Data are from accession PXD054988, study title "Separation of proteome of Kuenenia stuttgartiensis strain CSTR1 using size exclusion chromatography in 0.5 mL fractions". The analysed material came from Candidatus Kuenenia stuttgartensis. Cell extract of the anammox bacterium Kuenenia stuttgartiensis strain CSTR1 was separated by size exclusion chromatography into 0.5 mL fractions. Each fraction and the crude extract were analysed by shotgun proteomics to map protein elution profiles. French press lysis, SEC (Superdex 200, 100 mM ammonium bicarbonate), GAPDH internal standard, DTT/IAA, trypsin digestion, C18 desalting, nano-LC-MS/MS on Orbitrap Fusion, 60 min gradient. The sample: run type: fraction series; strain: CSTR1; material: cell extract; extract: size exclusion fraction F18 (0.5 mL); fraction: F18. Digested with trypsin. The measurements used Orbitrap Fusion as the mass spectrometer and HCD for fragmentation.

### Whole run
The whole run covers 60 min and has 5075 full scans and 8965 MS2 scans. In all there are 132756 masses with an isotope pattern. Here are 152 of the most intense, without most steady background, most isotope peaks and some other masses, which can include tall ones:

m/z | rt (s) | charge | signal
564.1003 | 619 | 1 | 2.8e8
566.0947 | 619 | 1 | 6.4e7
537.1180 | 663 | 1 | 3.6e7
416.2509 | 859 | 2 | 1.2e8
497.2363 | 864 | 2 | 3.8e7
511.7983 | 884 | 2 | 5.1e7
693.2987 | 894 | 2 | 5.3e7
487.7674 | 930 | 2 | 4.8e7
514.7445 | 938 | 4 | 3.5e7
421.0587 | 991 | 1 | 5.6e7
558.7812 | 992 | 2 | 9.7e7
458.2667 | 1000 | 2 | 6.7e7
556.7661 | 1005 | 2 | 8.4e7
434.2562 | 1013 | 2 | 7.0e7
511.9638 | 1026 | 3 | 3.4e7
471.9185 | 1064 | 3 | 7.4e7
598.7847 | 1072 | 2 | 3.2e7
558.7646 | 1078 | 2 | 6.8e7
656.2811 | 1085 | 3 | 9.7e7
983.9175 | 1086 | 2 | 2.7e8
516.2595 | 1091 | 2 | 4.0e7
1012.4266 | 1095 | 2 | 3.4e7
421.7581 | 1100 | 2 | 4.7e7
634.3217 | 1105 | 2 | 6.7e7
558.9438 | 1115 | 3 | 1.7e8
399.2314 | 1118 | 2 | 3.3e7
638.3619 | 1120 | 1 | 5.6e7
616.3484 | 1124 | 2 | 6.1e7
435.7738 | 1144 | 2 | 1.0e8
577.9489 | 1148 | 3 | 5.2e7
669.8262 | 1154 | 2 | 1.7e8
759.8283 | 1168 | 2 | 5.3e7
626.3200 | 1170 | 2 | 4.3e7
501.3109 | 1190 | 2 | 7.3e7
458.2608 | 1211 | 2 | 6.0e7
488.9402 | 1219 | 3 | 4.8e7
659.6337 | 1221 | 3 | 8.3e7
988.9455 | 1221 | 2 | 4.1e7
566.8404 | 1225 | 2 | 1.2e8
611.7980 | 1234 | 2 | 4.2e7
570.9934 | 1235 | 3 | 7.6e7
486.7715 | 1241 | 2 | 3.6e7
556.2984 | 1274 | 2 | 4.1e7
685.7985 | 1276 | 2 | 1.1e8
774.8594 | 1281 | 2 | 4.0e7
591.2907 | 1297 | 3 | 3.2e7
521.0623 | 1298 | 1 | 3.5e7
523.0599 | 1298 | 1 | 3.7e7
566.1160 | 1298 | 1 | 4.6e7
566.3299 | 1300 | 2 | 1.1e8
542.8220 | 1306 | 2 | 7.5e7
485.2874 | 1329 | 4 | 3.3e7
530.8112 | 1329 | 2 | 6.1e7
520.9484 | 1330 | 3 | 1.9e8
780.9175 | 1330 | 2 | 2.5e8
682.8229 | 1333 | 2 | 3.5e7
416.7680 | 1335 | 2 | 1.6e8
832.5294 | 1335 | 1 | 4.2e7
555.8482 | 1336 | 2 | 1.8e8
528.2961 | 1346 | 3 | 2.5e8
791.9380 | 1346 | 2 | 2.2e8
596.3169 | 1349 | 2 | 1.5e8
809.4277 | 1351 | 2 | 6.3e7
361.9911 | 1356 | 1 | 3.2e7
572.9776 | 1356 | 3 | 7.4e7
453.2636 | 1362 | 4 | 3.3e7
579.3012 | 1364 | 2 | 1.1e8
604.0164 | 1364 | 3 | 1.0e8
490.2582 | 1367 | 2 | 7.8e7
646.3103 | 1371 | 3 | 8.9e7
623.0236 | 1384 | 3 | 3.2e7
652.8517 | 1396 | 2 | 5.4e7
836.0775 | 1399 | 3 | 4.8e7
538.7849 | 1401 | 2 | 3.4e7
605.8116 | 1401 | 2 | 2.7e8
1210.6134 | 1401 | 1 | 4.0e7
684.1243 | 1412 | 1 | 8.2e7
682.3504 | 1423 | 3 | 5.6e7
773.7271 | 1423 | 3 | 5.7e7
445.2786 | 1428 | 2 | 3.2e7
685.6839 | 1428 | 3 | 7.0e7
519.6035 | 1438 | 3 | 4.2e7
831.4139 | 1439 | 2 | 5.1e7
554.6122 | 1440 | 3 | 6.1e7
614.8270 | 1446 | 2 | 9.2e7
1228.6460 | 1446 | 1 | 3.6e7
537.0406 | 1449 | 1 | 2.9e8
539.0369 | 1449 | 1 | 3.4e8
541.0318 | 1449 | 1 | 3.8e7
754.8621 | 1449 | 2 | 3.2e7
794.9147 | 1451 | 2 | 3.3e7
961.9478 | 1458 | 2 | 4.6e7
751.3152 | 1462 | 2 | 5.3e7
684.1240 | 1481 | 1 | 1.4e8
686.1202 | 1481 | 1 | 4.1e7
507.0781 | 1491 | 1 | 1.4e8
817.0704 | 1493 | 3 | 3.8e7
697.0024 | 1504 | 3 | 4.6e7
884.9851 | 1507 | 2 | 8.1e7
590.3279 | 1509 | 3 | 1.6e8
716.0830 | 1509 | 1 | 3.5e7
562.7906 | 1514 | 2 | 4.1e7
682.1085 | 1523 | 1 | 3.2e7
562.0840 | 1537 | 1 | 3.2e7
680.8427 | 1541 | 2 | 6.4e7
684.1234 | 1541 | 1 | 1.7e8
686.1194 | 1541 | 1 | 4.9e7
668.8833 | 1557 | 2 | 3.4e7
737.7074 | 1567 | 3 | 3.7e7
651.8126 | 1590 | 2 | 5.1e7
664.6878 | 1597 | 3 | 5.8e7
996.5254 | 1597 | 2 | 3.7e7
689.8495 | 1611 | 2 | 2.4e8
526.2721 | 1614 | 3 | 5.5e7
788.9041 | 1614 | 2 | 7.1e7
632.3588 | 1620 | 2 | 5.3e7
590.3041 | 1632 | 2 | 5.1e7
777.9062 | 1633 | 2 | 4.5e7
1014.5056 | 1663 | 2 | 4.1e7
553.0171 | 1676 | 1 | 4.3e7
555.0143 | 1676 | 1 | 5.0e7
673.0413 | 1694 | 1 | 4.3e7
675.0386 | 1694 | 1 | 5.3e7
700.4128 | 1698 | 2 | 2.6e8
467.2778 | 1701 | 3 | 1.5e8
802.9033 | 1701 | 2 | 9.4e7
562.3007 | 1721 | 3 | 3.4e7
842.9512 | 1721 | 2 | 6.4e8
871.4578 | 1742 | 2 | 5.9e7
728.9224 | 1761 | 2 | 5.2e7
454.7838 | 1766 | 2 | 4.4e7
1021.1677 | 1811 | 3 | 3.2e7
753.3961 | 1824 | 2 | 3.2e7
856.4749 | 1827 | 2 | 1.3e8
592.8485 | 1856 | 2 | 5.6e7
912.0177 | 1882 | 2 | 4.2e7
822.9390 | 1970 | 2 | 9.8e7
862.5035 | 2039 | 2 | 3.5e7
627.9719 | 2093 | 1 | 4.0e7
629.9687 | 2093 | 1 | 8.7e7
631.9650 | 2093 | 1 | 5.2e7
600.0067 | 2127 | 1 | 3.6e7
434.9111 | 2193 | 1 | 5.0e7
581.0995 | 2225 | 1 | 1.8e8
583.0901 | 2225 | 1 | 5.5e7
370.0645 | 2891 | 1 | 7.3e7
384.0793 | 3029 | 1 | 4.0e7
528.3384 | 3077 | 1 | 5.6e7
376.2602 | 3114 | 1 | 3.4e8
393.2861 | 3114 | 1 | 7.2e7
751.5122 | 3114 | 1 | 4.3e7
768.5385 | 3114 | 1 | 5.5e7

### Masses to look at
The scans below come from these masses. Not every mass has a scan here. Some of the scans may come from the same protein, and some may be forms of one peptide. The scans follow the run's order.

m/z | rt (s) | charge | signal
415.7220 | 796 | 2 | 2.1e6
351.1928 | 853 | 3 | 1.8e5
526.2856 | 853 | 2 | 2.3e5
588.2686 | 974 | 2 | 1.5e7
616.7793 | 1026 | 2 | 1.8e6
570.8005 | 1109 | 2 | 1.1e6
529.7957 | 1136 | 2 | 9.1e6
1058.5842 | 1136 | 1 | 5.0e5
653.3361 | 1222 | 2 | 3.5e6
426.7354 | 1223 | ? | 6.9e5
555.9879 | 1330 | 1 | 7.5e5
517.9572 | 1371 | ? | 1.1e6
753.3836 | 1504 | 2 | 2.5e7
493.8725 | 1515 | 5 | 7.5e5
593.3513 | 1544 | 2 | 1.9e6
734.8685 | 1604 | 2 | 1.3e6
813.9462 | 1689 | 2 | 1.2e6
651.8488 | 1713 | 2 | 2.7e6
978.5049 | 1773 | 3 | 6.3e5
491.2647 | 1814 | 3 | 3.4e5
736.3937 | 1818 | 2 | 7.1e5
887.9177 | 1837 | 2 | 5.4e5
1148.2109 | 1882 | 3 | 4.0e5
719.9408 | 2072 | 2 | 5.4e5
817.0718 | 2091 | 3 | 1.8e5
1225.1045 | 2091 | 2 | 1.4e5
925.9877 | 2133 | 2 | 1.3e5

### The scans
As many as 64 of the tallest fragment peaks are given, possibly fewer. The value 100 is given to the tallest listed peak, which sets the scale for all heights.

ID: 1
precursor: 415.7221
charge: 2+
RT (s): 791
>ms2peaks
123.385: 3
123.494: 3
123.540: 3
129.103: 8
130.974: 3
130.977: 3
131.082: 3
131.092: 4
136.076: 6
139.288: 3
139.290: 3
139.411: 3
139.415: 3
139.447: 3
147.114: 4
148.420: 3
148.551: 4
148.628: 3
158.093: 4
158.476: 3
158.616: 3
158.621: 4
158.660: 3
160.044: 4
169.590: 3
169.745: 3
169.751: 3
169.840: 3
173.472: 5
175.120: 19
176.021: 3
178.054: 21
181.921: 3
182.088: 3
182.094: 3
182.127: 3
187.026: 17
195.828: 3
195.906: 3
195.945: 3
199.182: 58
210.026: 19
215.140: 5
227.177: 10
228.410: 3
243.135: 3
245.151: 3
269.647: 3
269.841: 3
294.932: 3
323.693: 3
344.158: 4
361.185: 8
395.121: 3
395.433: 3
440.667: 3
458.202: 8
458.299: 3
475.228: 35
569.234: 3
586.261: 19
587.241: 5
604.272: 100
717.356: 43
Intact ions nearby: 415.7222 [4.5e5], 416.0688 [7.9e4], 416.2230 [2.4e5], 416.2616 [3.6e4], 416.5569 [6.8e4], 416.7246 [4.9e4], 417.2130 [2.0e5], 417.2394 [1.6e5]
Best hit: LLENGER
Posterior probability: 99%
Close rivals: none found
Source protein: Co-chaperonin GroES (cpn10, Q1PZK3, Kuenenia stuttgartiensis)
Labelled peaks:
m/z 158.093: y1-NH3
m/z 175.120: y1
m/z 199.182: a2
m/z 215.140: int(LE-CO)
m/z 227.177: b2
m/z 243.135: int(LE)
m/z 344.158: y3-NH3
m/z 361.185: y3
m/z 458.202: y4-NH3
m/z 475.228: y4
m/z 586.261: y5-H2O
m/z 587.241: y5-NH3
m/z 604.272: y5
m/z 717.356: y6

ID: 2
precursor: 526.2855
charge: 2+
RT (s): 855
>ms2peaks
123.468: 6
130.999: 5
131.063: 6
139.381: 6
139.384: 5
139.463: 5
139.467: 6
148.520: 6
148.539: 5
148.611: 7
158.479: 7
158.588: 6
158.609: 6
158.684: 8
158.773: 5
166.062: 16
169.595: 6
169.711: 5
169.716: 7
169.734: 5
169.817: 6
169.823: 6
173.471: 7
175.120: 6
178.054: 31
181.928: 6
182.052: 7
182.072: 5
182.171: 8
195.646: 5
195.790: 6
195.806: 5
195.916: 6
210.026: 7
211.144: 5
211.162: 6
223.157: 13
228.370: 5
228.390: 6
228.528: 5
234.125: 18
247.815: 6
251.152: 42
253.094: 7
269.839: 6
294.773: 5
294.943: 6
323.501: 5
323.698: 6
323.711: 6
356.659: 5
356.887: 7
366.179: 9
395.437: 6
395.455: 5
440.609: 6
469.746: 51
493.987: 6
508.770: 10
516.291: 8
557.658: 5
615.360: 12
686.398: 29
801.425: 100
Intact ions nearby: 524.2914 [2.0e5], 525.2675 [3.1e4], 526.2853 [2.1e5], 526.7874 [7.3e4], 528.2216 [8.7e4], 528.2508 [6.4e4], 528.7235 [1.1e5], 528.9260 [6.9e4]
Best hit: LHDAVNAGVR
Posterior probability: 99%
Close rivals: none found
Source protein: Putative L(+)-tartrate dehydratase subunit alpha (KsCSTR_15140, A0A2C9CD54, Kuenenia stuttgartiensis)
Labelled peaks:
m/z 175.120: y1
m/z 223.157: a2
m/z 251.152: b2
m/z 253.094: int(HD)
m/z 366.179: b3
m/z 469.746: y9 2+
m/z 516.291: y5
m/z 615.360: y6
m/z 686.398: y7
m/z 801.425: y8

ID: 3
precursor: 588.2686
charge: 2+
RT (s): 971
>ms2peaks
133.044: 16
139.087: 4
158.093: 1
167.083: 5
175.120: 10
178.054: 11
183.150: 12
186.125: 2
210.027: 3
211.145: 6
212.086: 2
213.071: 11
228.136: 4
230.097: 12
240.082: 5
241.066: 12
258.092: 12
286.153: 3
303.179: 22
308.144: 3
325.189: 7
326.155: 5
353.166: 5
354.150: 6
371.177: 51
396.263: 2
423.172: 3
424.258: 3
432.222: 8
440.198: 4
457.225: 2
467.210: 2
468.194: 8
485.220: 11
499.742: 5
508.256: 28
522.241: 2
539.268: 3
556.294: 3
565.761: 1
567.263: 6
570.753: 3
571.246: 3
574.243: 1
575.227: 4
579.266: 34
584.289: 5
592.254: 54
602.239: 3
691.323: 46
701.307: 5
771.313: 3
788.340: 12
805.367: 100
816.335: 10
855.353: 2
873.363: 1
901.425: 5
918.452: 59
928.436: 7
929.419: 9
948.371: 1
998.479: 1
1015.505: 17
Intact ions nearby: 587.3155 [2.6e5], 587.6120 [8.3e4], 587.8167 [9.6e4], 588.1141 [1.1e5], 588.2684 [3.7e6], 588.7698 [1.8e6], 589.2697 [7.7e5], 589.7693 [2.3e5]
Best hit: C(cam)PLNVC(cam)EQR
Posterior probability: 99%
Close rivals: none found
Source protein: Adenylyl-sulfate kinase (cysC, Q1PYG3, Kuenenia stuttgartiensis)
Labelled peaks:
m/z 133.044: a1
m/z 158.093: y1-NH3
m/z 175.120: y1
m/z 183.150: int(PL-CO)
m/z 211.145: int(PL)
m/z 228.136: int(LN)
m/z 230.097: a2
m/z 240.082: b2-H2O
m/z 258.092: b2
m/z 286.153: y2-NH3
m/z 303.179: y2
m/z 325.189: int(PLN)
m/z 353.166: b3-H2O
m/z 371.177: b3
m/z 424.258: int(PLNV)
m/z 432.222: y3
m/z 457.225: a4
m/z 467.210: b4-H2O
m/z 468.194: b4-NH3
m/z 485.220: b4
m/z 499.742: y8-NH3 2+
m/z 508.256: y8 2+
m/z 556.294: a5
m/z 567.263: b5-NH3
m/z 574.243: y4-H2O
m/z 575.227: y4-NH3
m/z 579.266: precursor-H2O 2+
m/z 584.289: b5
m/z 592.254: y4
m/z 691.323: y5
m/z 788.340: y6-NH3
m/z 805.367: y6
m/z 855.353: b7-H2O
m/z 873.363: b7
m/z 901.425: y7-NH3
m/z 918.452: y7
m/z 998.479: y8-NH3
m/z 1015.505: y8

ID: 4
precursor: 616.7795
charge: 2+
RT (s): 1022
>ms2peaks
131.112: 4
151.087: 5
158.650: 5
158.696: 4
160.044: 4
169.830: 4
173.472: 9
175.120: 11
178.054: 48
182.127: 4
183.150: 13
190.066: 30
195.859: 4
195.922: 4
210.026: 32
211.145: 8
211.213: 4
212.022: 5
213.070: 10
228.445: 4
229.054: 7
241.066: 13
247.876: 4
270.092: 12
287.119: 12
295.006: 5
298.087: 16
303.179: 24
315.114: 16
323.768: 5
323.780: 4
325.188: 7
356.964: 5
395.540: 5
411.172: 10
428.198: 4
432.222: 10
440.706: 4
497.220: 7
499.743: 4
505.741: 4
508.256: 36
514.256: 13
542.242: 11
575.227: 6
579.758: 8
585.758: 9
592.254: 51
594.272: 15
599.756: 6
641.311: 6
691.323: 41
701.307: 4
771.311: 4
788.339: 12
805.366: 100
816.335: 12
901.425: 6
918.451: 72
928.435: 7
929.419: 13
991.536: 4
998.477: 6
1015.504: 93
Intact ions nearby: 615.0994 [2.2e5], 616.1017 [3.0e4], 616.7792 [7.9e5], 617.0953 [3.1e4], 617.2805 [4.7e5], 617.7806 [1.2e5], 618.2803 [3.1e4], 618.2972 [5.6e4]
Compared with scan 3, this peptide measures about 57.02 Da heavier. Recurring here: scan 3's y2, y3, y4, y5, y6, y7, y8 and y8 2+. Shifted by that mass: that scan's b2 to 315.114, b3 to 428.198, b4 to 542.242, b5 to 641.311.
Best hit: (cam)-C(cam)PLNVC(cam)EQR
Posterior probability: 90%
Close rivals: none found
Source protein: Adenylyl-sulfate kinase (cysC, Q1PYG3, Kuenenia stuttgartiensis)
Labelled peaks:
m/z 175.120: y1
m/z 183.150: int(PL-CO)
m/z 190.066: a1
m/z 211.145: int(PL)
m/z 287.119: a2
m/z 303.179: y2
m/z 315.114: b2
m/z 325.188: int(PLN)
m/z 428.198: b3
m/z 432.222: y3
m/z 499.743: y8-NH3 2+
m/z 508.256: y8 2+
m/z 542.242: b4
m/z 575.227: y4-NH3
m/z 592.254: y4
m/z 641.311: b5
m/z 691.323: y5
m/z 788.339: y6-NH3
m/z 805.366: y6
m/z 901.425: y7-NH3
m/z 918.451: y7
m/z 998.477: y8-NH3
m/z 1015.504: y8

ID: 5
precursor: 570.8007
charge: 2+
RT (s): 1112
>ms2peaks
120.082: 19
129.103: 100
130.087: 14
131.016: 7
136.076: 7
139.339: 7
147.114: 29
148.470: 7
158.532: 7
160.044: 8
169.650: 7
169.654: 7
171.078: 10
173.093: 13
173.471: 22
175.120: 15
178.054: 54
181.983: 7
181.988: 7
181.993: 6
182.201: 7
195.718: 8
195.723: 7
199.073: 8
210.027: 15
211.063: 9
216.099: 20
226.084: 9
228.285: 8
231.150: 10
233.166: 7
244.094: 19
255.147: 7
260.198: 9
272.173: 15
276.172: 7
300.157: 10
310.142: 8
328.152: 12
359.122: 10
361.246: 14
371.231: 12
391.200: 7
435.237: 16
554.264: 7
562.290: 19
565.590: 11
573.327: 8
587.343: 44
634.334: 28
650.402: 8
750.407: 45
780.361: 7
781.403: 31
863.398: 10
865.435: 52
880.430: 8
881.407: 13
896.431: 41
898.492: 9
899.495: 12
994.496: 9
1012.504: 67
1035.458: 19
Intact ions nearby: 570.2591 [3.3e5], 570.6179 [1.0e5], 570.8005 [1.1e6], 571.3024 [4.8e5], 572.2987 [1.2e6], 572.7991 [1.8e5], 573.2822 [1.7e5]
Best hit: KFDYPETIK
Posterior probability: 99%
Close rivals: none found
Source protein: Type-1 blue copper-containing cupredoxin (KsCSTR_49510, Q1PVE2, Kuenenia stuttgartiensis)
Labelled peaks:
m/z 120.082: F immonium
m/z 129.103: y1-H2O
m/z 130.087: y1-NH3
m/z 136.076: Y immonium
m/z 147.114: y1
m/z 260.198: y2
m/z 276.172: b2
m/z 310.142: int(PET-H2O)
m/z 328.152: int(PET)
m/z 361.246: y3
m/z 391.200: b3
m/z 554.264: b4
m/z 562.290: precursor-NH3 2+
m/z 587.343: y5
m/z 750.407: y6
m/z 780.361: b6
m/z 863.398: b7-H2O
m/z 865.435: y7
m/z 881.407: b7
m/z 994.496: b8
m/z 1012.504: y8

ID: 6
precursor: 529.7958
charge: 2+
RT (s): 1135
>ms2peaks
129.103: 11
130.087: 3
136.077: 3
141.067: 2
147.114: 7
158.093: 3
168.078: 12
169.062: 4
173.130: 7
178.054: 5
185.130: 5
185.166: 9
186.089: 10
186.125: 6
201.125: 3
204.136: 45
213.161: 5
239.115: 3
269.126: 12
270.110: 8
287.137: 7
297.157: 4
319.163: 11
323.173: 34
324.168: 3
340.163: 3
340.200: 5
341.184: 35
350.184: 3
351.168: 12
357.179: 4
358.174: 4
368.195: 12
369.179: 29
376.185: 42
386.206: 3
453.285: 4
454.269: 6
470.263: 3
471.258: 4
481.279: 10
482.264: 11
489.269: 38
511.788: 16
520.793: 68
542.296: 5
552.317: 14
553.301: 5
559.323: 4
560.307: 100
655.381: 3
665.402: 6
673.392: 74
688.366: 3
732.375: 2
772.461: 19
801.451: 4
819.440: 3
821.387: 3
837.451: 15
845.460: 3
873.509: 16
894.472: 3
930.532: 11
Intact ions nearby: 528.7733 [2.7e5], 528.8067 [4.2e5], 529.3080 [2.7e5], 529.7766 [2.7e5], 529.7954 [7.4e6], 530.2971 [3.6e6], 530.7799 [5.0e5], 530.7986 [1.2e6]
Best hit: QGTVIALGDGK
Posterior probability: 99%
Close rivals: none found
Source protein: Co-chaperonin GroES (cpn10, Q1PZK3, Kuenenia stuttgartiensis)
Labelled peaks:
m/z 129.103: y1-H2O
m/z 130.087: y1-NH3
m/z 147.114: y1
m/z 158.093: a2
m/z 168.078: b2-H2O
m/z 169.062: b2-NH3
m/z 173.130: int(TV-CO)
m/z 185.130: int(IA)
m/z 185.166: int(VI-CO)
m/z 186.089: b2
m/z 186.125: y2-H2O
m/z 201.125: int(TV)
m/z 204.136: y2
m/z 213.161: int(VI)
m/z 269.126: b3-H2O
m/z 270.110: b3-NH3
m/z 287.137: b3
m/z 319.163: y3
m/z 357.179: int(ALGD)
m/z 358.174: y4-H2O
m/z 368.195: b4-H2O
m/z 369.179: b4-NH3
m/z 376.185: y4
m/z 386.206: b4
m/z 471.258: y5-H2O
m/z 481.279: b5-H2O
m/z 482.264: b5-NH3
m/z 489.269: y5
m/z 520.793: precursor-H2O 2+
m/z 542.296: y6-H2O
m/z 552.317: b6-H2O
m/z 553.301: b6-NH3
m/z 560.307: y6
m/z 655.381: y7-H2O
m/z 665.402: b7-H2O
m/z 673.392: y7
m/z 772.461: y8
m/z 837.451: b9-H2O
m/z 873.509: y9
m/z 894.472: b10-H2O
m/z 930.532: y10

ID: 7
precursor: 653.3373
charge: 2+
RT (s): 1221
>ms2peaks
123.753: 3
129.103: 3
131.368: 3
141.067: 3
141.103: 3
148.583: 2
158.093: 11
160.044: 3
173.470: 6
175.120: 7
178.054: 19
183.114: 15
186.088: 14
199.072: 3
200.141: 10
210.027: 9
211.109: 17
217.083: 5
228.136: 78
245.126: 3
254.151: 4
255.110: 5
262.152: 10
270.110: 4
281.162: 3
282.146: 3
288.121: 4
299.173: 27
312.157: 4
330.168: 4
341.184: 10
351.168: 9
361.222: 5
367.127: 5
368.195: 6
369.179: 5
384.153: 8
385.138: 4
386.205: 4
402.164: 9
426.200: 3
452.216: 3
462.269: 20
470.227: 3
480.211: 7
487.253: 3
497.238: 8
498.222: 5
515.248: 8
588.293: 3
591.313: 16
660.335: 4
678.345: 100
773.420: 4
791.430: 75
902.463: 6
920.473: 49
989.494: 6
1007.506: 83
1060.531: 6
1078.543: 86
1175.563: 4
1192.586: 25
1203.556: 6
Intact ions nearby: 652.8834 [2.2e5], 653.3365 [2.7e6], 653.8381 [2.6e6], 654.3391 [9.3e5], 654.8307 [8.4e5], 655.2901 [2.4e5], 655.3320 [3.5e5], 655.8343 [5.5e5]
Best hit: INASEISETVSR
Posterior probability: 99%
Close rivals: none found
Source protein: Putative L(+)-tartrate dehydratase subunit alpha (KsCSTR_15140, A0A2C9CD54, Kuenenia stuttgartiensis)
Labelled peaks:
m/z 158.093: y1-NH3
m/z 175.120: y1
m/z 186.088: int(NA)
m/z 199.072: int(SE-H2O)
m/z 200.141: a2
m/z 211.109: b2-NH3
m/z 217.083: int(SE)
m/z 228.136: b2
m/z 245.126: y2-NH3
m/z 262.152: y2
m/z 270.110: int(ASE-H2O)
m/z 281.162: b3-H2O
m/z 282.146: b3-NH3
m/z 288.121: int(ASE)
m/z 299.173: b3
m/z 312.157: int(SEI-H2O)
m/z 330.168: int(SEI)
m/z 361.222: y3
m/z 368.195: b4-H2O
m/z 369.179: b4-NH3
m/z 386.205: b4
m/z 402.164: int(NASE)
m/z 462.269: y4
m/z 487.253: a5
m/z 497.238: b5-H2O
m/z 498.222: b5-NH3
m/z 515.248: b5
m/z 591.313: y5
m/z 660.335: y6-H2O
m/z 678.345: y6
m/z 773.420: y7-H2O
m/z 791.430: y7
m/z 902.463: y8-H2O
m/z 920.473: y8
m/z 989.494: y9-H2O
m/z 1007.506: y9
m/z 1060.531: y10-H2O
m/z 1078.543: y10
m/z 1175.563: y11-NH3
m/z 1192.586: y11

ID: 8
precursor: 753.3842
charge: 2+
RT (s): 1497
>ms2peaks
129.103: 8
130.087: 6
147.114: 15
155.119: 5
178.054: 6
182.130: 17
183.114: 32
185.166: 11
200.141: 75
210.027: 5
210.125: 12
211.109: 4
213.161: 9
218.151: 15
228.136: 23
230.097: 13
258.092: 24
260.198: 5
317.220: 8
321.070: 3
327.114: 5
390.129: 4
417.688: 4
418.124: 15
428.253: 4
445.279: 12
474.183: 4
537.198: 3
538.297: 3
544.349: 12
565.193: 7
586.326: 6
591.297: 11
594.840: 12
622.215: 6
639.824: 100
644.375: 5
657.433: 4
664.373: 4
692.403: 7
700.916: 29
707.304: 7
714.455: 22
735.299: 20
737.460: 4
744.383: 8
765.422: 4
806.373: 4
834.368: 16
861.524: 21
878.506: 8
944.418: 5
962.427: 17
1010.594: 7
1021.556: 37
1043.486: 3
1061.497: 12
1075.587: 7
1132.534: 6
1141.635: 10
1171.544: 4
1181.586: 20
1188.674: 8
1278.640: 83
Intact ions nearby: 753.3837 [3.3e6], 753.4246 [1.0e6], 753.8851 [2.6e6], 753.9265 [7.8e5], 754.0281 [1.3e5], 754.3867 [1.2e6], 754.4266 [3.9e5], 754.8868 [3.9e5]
Best hit: no peptide assigned

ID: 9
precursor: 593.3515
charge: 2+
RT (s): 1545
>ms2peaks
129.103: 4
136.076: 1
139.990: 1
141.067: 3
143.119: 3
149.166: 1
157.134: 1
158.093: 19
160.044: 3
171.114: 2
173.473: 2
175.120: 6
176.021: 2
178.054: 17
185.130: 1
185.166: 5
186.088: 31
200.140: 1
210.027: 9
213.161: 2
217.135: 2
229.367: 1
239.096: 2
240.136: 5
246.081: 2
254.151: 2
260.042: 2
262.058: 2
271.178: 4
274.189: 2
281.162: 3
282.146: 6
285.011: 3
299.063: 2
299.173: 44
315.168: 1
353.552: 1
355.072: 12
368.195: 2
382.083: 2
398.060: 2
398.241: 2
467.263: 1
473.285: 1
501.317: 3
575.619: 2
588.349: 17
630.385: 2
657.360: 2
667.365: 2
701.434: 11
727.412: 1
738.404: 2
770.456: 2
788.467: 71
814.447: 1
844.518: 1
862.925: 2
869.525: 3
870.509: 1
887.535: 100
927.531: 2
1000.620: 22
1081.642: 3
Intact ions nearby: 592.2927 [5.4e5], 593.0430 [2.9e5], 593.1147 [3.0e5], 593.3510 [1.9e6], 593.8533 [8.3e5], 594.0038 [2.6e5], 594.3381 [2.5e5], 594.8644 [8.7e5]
Best hit: NAIVSISNIVR
Posterior probability: 99%
Close rivals: none found
Source protein: Type-1 blue copper-containing cupredoxin (KsCSTR_49510, Q1PVE2, Kuenenia stuttgartiensis)
Labelled peaks:
m/z 157.134: int(AI-CO)
m/z 158.093: a2
m/z 175.120: y1
m/z 185.130: int(AI)
m/z 185.166: int(IV-CO)
m/z 186.088: b2
m/z 213.161: int(IV)
m/z 271.178: a3
m/z 274.189: y2
m/z 281.162: b3-H2O
m/z 282.146: b3-NH3
m/z 299.173: b3
m/z 315.168: int(ISN)
m/z 398.241: b4
m/z 467.263: b5-H2O
m/z 501.317: y4
m/z 588.349: y5
m/z 701.434: y6
m/z 770.456: y7-H2O
m/z 788.467: y7
m/z 869.525: y8-H2O
m/z 870.509: y8-NH3
m/z 887.535: y8
m/z 1000.620: y9
Apparently also in the isolation window: SDIKVNPVISPNDILR [z=3] - b6 657.360, y6 727.412, y7 814.447, y8 927.531

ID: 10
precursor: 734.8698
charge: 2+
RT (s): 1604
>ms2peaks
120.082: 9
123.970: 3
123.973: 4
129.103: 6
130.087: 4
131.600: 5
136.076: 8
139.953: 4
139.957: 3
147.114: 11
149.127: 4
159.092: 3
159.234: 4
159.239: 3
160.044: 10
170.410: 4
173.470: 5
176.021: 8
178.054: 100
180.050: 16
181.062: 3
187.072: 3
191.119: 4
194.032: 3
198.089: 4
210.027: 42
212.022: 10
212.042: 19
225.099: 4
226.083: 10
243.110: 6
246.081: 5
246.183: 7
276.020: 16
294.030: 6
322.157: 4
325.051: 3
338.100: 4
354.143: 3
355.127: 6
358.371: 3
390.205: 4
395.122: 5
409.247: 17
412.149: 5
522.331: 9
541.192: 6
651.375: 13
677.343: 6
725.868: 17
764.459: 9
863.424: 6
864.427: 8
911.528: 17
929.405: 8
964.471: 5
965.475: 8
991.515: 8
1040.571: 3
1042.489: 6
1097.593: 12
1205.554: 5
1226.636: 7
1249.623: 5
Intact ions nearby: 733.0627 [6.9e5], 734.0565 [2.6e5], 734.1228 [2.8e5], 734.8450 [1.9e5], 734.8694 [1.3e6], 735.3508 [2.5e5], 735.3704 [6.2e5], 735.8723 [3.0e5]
Best hit: QNEGEFIEIYVK
Posterior probability: 99%
Close rivals: none found
Source protein: Adenylyl-sulfate kinase (cysC, Q1PYG3, Kuenenia stuttgartiensis)
Labelled peaks:
m/z 120.082: F immonium
m/z 129.103: y1-H2O
m/z 130.087: y1-NH3
m/z 136.076: Y immonium
m/z 147.114: y1
m/z 225.099: b2-H2O
m/z 226.083: b2-NH3
m/z 243.110: b2
m/z 246.183: y2
m/z 354.143: b3-H2O
m/z 355.127: b3-NH3
m/z 390.205: int(EFI)
m/z 409.247: y3
m/z 412.149: b4-NH3
m/z 522.331: y4
m/z 541.192: b5-NH3
m/z 651.375: y5
m/z 725.868: precursor-H2O 2+
m/z 764.459: y6
m/z 911.528: y7
m/z 929.405: b8-H2O
m/z 1040.571: y8
m/z 1042.489: b9-H2O
m/z 1097.593: y9
m/z 1205.554: b10-H2O
m/z 1226.636: y10

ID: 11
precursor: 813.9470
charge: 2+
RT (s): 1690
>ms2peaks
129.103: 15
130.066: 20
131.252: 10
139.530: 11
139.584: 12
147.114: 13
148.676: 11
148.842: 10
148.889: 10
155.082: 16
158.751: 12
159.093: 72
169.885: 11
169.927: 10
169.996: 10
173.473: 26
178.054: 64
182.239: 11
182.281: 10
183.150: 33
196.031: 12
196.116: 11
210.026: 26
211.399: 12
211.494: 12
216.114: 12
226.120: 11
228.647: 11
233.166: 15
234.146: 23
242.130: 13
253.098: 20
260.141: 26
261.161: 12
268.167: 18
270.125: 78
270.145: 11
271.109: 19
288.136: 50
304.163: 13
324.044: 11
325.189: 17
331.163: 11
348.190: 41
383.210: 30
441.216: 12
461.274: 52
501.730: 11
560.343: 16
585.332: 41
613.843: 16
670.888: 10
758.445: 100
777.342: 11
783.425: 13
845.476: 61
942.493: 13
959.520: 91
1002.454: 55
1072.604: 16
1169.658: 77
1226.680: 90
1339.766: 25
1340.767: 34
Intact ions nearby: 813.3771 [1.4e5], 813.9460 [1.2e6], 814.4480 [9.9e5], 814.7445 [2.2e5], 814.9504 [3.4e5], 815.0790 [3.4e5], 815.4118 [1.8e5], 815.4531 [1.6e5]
Best hit: WTLGPINSPTVLNSK
Posterior probability: 99%
Close rivals: none found
Source protein: Cytochrome c551 peroxidase (ccpA, Q1Q0Y1, Kuenenia stuttgartiensis)
Labelled peaks:
m/z 129.103: y1-H2O
m/z 147.114: y1
m/z 155.082: int(GP)
m/z 159.093: W immonium
m/z 234.146: y2
m/z 260.141: a2
m/z 268.167: int(LGP)
m/z 270.125: b2-H2O
m/z 288.136: b2
m/z 325.189: int(PIN)
m/z 331.163: y3-NH3
m/z 348.190: y3
m/z 383.210: b3-H2O
m/z 461.274: y4
m/z 560.343: y5
m/z 585.332: y11 2+
m/z 613.843: y12 2+
m/z 758.445: y7
m/z 845.476: y8
m/z 942.493: y9-NH3
m/z 959.520: y9
m/z 1072.604: y10
m/z 1169.658: y11
m/z 1226.680: y12
m/z 1339.766: y13
m/z 1340.767: y13 M+1

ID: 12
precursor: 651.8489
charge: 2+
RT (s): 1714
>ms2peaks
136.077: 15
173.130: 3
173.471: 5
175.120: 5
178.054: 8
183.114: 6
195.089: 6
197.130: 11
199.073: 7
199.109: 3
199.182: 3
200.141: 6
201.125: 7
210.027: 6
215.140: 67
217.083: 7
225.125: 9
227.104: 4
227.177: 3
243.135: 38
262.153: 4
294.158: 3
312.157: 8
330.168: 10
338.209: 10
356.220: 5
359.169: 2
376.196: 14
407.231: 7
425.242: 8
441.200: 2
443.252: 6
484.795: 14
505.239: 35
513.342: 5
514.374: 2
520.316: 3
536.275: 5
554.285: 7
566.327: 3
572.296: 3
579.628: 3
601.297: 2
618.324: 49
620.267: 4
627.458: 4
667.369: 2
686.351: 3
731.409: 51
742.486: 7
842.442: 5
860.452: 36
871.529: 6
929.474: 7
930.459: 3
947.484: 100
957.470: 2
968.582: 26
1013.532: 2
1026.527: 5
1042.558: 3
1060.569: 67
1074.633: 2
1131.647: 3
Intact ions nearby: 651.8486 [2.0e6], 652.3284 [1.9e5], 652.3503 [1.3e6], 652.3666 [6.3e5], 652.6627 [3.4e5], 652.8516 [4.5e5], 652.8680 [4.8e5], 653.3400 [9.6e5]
Best hit: EILSELLENSR
Posterior probability: 99%
Close rivals: none found
Source protein: Putative L(+)-tartrate dehydratase subunit alpha (KsCSTR_15140, A0A2C9CD54, Kuenenia stuttgartiensis)
Labelled peaks:
m/z 173.130: int(LS-CO)
m/z 175.120: y1
m/z 183.114: int(LS-H2O)
m/z 199.073: int(SE-H2O)
m/z 199.182: int(IL-CO)
m/z 201.125: int(LS)
m/z 215.140: a2
m/z 217.083: int(SE)
m/z 225.125: b2-H2O
m/z 227.177: int(IL)
m/z 243.135: b2
m/z 262.153: y2
m/z 312.157: int(LSE-H2O)
m/z 330.168: int(LSE)
m/z 338.209: b3-H2O
m/z 356.220: b3
m/z 359.169: y3-NH3
m/z 376.196: y3
m/z 425.242: b4-H2O
m/z 443.252: b4
m/z 505.239: y4
m/z 554.285: b5-H2O
m/z 572.296: b5
m/z 601.297: y5-NH3
m/z 618.324: y5
m/z 667.369: b6-H2O
m/z 731.409: y6
m/z 842.442: y7-H2O
m/z 860.452: y7
m/z 929.474: y8-H2O
m/z 930.459: y8-NH3
m/z 947.484: y8
m/z 1042.558: y9-H2O
m/z 1060.569: y9

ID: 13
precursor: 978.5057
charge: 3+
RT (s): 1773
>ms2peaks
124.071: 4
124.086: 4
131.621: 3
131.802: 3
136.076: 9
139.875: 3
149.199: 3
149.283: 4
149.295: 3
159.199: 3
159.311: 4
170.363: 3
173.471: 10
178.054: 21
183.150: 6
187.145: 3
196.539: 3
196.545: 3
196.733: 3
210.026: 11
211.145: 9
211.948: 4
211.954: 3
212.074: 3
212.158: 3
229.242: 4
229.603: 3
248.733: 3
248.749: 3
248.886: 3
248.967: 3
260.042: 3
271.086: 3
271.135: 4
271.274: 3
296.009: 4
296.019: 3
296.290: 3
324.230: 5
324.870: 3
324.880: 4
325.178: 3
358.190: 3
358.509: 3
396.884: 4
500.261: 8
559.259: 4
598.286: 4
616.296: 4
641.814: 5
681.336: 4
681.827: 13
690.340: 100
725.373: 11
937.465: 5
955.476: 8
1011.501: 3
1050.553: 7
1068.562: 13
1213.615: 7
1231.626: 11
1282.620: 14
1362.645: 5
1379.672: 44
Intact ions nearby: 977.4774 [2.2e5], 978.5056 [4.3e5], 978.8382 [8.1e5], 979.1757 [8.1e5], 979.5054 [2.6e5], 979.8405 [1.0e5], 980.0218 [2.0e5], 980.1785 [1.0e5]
Best hit: TLTGDQPELIYPILPPSSANTPQPNRN
Posterior probability: 90%
Close rivals: none found
Source protein: Cytochrome c551 peroxidase (ccpA, Q1Q0Y1, Kuenenia stuttgartiensis)
Labelled peaks:
m/z 136.076: Y immonium
m/z 183.150: int(PI-CO)
m/z 187.145: a2
m/z 211.145: int(PI)
m/z 324.230: int(PIL)
m/z 500.261: y4
m/z 598.286: b6-H2O
m/z 616.296: b6
m/z 641.814: y12 2+
m/z 681.336: y13-H2O 2+
m/z 681.827: y13-NH3 2+
m/z 690.340: y13 2+
m/z 725.373: y6
m/z 937.465: b9-H2O
m/z 955.476: b9
m/z 1011.501: y9
m/z 1050.553: b10-H2O
m/z 1068.562: b10
m/z 1213.615: b11-H2O
m/z 1231.626: b11
m/z 1282.620: y12
m/z 1362.645: y13-NH3
m/z 1379.672: y13

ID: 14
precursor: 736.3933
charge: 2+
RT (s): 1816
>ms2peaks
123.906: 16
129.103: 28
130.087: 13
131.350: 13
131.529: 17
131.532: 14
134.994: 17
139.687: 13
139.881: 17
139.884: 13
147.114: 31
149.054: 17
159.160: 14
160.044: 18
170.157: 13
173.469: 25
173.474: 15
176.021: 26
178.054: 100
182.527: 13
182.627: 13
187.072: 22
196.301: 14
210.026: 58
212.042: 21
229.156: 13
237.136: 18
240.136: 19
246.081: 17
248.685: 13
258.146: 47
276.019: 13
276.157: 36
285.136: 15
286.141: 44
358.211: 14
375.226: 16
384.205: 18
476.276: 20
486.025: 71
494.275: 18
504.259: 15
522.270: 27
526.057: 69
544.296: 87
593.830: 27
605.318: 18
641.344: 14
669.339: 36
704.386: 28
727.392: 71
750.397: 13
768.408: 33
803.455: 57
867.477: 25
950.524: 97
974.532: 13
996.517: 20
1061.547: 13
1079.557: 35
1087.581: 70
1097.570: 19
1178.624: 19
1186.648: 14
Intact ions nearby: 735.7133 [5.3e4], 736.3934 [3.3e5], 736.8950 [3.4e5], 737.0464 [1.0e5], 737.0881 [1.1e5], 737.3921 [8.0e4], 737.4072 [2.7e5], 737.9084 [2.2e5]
Best hit: EGVVHFVVETVEK
Posterior probability: 99%
Close rivals: none found
Source protein: Putative L(+)-tartrate dehydratase subunit alpha (KsCSTR_15140, A0A2C9CD54, Kuenenia stuttgartiensis)
Labelled peaks:
m/z 129.103: y1-H2O
m/z 130.087: y1-NH3
m/z 147.114: y1
m/z 187.072: b2
m/z 237.136: int(VH)
m/z 258.146: a3
m/z 276.157: y2
m/z 285.136: int(HF)
m/z 286.141: b3
m/z 375.226: y3
m/z 384.205: int(VHF)
m/z 476.276: y4
m/z 494.275: a5
m/z 504.259: b5-H2O
m/z 522.270: b5
m/z 544.296: y9 2+
m/z 593.830: y10 2+
m/z 605.318: y5
m/z 641.344: a6
m/z 669.339: b6
m/z 704.386: y6
m/z 727.392: precursor-H2O 2+
m/z 750.397: b7-H2O
m/z 768.408: b7
m/z 803.455: y7
m/z 867.477: b8
m/z 950.524: y8
m/z 996.517: b9
m/z 1079.557: b10-H2O
m/z 1087.581: y9
m/z 1097.570: b10
m/z 1178.624: b11-H2O
m/z 1186.648: y10

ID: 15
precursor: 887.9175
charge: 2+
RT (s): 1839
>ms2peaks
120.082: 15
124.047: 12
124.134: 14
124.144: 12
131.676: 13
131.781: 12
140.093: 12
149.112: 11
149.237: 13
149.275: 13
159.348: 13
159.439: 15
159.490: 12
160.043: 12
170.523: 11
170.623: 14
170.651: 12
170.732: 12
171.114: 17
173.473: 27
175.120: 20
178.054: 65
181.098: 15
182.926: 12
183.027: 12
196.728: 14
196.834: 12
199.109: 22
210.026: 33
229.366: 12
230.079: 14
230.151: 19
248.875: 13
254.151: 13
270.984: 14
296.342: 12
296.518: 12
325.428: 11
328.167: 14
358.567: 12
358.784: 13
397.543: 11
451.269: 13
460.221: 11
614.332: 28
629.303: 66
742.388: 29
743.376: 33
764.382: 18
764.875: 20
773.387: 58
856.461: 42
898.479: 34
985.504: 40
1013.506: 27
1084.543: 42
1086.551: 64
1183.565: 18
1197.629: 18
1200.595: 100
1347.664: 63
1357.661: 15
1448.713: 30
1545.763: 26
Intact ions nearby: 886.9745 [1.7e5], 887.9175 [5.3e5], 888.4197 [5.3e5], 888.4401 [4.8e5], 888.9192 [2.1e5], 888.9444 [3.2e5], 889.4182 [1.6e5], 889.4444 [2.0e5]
Best hit: NDPTFNTELEYYLR
Posterior probability: 99%
Close rivals: none found
Source protein: Tryptophan synthase beta chain (trpB, Q1PX47, Kuenenia stuttgartiensis)
Labelled peaks:
m/z 120.082: F immonium
m/z 171.114: int(PT-CO)
m/z 175.120: y1
m/z 181.098: int(PT-H2O)
m/z 199.109: int(PT)
m/z 230.079: b2
m/z 451.269: y3
m/z 460.221: int(PTFN)
m/z 614.332: y4
m/z 743.376: y5
m/z 764.382: y12-H2O 2+
m/z 764.875: y12-NH3 2+
m/z 773.387: y12 2+
m/z 856.461: y6
m/z 985.504: y7
m/z 1086.551: y8
m/z 1183.565: y9-NH3
m/z 1200.595: y9
m/z 1347.664: y10
m/z 1448.713: y11
m/z 1545.763: y12
Apparently also in the isolation window: ASIFC(cam)IADGVLPGNEGR [z=2] - y6 629.303, y7 742.388, y9 898.479, y10 1013.506, y11 1084.543, y12 1197.629, y13 1357.661

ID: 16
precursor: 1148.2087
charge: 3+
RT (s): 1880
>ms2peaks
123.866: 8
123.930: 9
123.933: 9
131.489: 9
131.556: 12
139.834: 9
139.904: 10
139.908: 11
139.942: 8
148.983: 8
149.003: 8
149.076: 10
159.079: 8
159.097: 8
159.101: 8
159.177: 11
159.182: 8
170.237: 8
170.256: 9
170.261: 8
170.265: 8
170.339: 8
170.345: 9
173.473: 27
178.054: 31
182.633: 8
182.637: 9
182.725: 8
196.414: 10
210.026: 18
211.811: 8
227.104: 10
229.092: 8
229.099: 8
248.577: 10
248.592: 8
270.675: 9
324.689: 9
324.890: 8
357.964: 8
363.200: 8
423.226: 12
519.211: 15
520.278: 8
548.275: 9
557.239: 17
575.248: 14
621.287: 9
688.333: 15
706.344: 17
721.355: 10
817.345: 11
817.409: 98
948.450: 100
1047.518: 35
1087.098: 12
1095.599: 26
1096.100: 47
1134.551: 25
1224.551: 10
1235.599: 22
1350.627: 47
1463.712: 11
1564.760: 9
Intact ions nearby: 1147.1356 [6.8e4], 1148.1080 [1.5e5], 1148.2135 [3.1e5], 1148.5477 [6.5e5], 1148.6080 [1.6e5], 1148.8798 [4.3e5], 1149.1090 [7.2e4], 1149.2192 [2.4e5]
Best hit: EFTGISAPYEEP(ox)SNPELTIDTSVMPVEESTR with an M+1 precursor
Posterior probability: 35%
Close rivals: EFTGISAPYEEPSNP(ox)ELTIDTSVMPVEESTR with an M+1 precursor (35%)
The doubt is over which residue is modified.
Source protein: Adenylyl-sulfate kinase (cysC, Q1PYG3, Kuenenia stuttgartiensis), if the peptide is right
Labelled peaks, assuming the first:
m/z 159.079: int(TG)
m/z 227.104: int(PE)
m/z 363.200: y3
m/z 519.211: int(PYEE)
m/z 520.278: a5
m/z 548.275: b5
m/z 621.287: y5
m/z 688.333: b7-H2O
m/z 706.344: b7
m/z 817.409: y7
m/z 948.450: y8
m/z 1047.518: y9
m/z 1134.551: y10
m/z 1224.551: b11
m/z 1235.599: y11
m/z 1350.627: y12
m/z 1463.712: y13
m/z 1564.760: y14

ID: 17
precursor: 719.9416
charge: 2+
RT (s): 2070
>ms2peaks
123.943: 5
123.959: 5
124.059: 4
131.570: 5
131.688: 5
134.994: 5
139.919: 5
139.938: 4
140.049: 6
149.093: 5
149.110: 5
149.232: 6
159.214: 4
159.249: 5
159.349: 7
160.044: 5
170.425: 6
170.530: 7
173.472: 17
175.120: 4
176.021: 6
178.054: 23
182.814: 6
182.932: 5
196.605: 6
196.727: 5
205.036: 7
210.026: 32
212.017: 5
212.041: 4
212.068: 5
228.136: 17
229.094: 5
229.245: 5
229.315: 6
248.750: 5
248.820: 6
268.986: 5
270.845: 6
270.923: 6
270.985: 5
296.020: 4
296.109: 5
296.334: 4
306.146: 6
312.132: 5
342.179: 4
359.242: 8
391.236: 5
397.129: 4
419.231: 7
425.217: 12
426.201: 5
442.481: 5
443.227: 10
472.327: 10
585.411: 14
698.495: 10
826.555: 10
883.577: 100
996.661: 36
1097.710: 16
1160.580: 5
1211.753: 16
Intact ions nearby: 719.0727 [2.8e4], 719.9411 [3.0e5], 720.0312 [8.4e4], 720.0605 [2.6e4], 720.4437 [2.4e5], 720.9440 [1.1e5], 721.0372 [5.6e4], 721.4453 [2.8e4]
Best hit: INNTIGQILLALR
Posterior probability: 99%
Close rivals: none found
Source protein: Tryptophan synthase beta chain (trpB, Q1PX47, Kuenenia stuttgartiensis)
Labelled peaks:
m/z 175.120: y1
m/z 228.136: b2
m/z 229.094: int(NN)
m/z 342.179: b3
m/z 359.242: y3
m/z 425.217: b4-H2O
m/z 426.201: b4-NH3
m/z 443.227: b4
m/z 472.327: y4
m/z 585.411: y5
m/z 698.495: y6
m/z 826.555: y7
m/z 883.577: y8
m/z 996.661: y9
m/z 1097.710: y10
m/z 1211.753: y11

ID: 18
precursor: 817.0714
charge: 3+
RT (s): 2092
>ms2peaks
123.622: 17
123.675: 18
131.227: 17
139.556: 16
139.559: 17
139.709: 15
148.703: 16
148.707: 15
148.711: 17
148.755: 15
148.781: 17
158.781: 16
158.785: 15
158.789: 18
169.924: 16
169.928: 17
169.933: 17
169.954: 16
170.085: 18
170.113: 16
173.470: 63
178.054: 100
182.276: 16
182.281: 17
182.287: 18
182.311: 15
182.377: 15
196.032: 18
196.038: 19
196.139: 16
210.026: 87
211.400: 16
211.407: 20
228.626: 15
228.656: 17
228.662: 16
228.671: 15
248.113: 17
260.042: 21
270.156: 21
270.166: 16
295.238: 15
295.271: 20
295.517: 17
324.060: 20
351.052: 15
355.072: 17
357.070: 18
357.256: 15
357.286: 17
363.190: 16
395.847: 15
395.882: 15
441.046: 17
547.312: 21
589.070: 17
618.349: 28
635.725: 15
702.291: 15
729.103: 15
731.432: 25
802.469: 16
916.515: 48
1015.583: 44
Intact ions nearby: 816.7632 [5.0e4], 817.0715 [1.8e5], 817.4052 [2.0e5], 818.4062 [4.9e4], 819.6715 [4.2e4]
Best hit: LC(cam)QDANFNLGSDVVNALALASEK
Posterior probability: 90%
Close rivals: none found
Source protein: Putative L(+)-tartrate dehydratase subunit alpha (KsCSTR_15140, A0A2C9CD54, Kuenenia stuttgartiensis)
Labelled peaks:
m/z 363.190: y3
m/z 547.312: y5
m/z 618.349: y6
m/z 702.291: b6
m/z 731.432: y7
m/z 802.469: y8
m/z 916.515: y9
m/z 1015.583: y10

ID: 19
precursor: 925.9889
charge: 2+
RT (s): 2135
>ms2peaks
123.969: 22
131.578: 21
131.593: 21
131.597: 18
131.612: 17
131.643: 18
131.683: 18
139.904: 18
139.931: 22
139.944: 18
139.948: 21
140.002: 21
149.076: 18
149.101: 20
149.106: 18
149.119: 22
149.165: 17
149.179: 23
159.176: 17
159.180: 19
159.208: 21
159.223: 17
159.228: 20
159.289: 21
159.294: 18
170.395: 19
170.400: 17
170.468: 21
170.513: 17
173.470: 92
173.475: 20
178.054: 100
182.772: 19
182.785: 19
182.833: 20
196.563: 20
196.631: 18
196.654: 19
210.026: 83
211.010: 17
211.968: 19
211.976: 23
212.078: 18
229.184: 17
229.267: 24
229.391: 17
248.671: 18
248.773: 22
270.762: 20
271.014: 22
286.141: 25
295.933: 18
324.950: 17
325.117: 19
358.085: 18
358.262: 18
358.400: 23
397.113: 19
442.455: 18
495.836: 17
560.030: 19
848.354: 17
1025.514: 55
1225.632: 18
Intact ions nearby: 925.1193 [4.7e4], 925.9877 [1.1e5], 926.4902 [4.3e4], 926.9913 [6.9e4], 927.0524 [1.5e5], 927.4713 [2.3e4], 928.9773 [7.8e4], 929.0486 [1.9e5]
Best hit: AVDVLQSIPEYVGWFK
Posterior probability: 40%
Close rivals: none found
Source protein: Cytochrome c551 peroxidase (ccpA, Q1Q0Y1, Kuenenia stuttgartiensis), if the peptide is right
Labelled peaks:
m/z 286.141: b3
m/z 1025.514: y8
m/z 1225.632: y10

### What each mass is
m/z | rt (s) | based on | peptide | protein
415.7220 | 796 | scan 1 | LLENGER | cpn10
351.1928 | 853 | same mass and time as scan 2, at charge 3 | LHDAVNAGVR | Putative L(+)-tartrate dehydratase subunit alpha (A0A2C9CD54)
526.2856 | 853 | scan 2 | LHDAVNAGVR | Putative L(+)-tartrate dehydratase subunit alpha (A0A2C9CD54)
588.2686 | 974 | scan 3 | C(cam)PLNVC(cam)EQR | cysC
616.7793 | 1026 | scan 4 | (cam)-C(cam)PLNVC(cam)EQR | cysC
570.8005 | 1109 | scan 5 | KFDYPETIK | Type-1 blue copper-containing cupredoxin (Q1PVE2)
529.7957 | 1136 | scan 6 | QGTVIALGDGK | cpn10
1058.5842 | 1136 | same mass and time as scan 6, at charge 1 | QGTVIALGDGK | cpn10
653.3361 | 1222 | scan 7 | INASEISETVSR | Putative L(+)-tartrate dehydratase subunit alpha (A0A2C9CD54)
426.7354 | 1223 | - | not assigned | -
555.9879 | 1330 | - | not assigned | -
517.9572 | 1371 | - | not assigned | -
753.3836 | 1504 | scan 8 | not assigned | -
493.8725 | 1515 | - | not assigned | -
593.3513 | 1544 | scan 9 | NAIVSISNIVR | Type-1 blue copper-containing cupredoxin (Q1PVE2)
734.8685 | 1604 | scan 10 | QNEGEFIEIYVK | cysC
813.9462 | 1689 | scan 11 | WTLGPINSPTVLNSK | ccpA
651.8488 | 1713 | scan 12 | EILSELLENSR | Putative L(+)-tartrate dehydratase subunit alpha (A0A2C9CD54)
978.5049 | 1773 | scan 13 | TLTGDQPELIYPILPPSSANTPQPNRN | ccpA
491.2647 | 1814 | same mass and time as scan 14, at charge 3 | EGVVHFVVETVEK | Putative L(+)-tartrate dehydratase subunit alpha (A0A2C9CD54)
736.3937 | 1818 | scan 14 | EGVVHFVVETVEK | Putative L(+)-tartrate dehydratase subunit alpha (A0A2C9CD54)
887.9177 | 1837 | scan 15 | NDPTFNTELEYYLR | trpB
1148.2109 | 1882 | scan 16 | EFTGISAPYEEP(ox)SNPELTIDTSVMPVEESTR with an M+1 precursor (only a guess) | cysC, if the peptide is right
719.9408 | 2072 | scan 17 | INNTIGQILLALR | trpB
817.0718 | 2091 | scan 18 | LC(cam)QDANFNLGSDVVNALALASEK | Putative L(+)-tartrate dehydratase subunit alpha (A0A2C9CD54)
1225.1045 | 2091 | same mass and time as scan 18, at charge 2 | LC(cam)QDANFNLGSDVVNALALASEK | Putative L(+)-tartrate dehydratase subunit alpha (A0A2C9CD54)
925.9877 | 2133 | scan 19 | AVDVLQSIPEYVGWFK (only a guess) | ccpA, if the peptide is right

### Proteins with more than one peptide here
- Scans 1 and 6: 2 peptides of Co-chaperonin GroES (cpn10, Q1PZK3, Kuenenia stuttgartiensis). These scans cover residues 37-54 of its 95 residues.
- Scans 2, 7, 12, 14 and 18: 5 peptides of Putative L(+)-tartrate dehydratase subunit alpha (KsCSTR_15140, A0A2C9CD54, Kuenenia stuttgartiensis). These scans cover residues 7-41, 49-59, 92-101 and 168-180 of its 288 residues.
- Scans 3, 4 and 10: 2 peptides of Adenylyl-sulfate kinase (cysC, Q1PYG3, Kuenenia stuttgartiensis). These scans cover residues 123-143 of its 203 residues. Scan 16 may belong here too.
- Scans 5 and 9: 2 peptides of Type-1 blue copper-containing cupredoxin (KsCSTR_49510, Q1PVE2, Kuenenia stuttgartiensis). These scans cover residues 88-98 and 166-174 of its 246 residues.
- Scans 11 and 13: 2 peptides of Cytochrome c551 peroxidase (ccpA, Q1Q0Y1, Kuenenia stuttgartiensis). These scans cover residues 112-126 and 332-358 of its 358 residues. Scan 19 may belong here too.
- Scans 15 and 17: 2 peptides of Tryptophan synthase beta chain (trpB, Q1PX47, Kuenenia stuttgartiensis). These scans cover residues 57-70 and 109-121 of its 415 residues.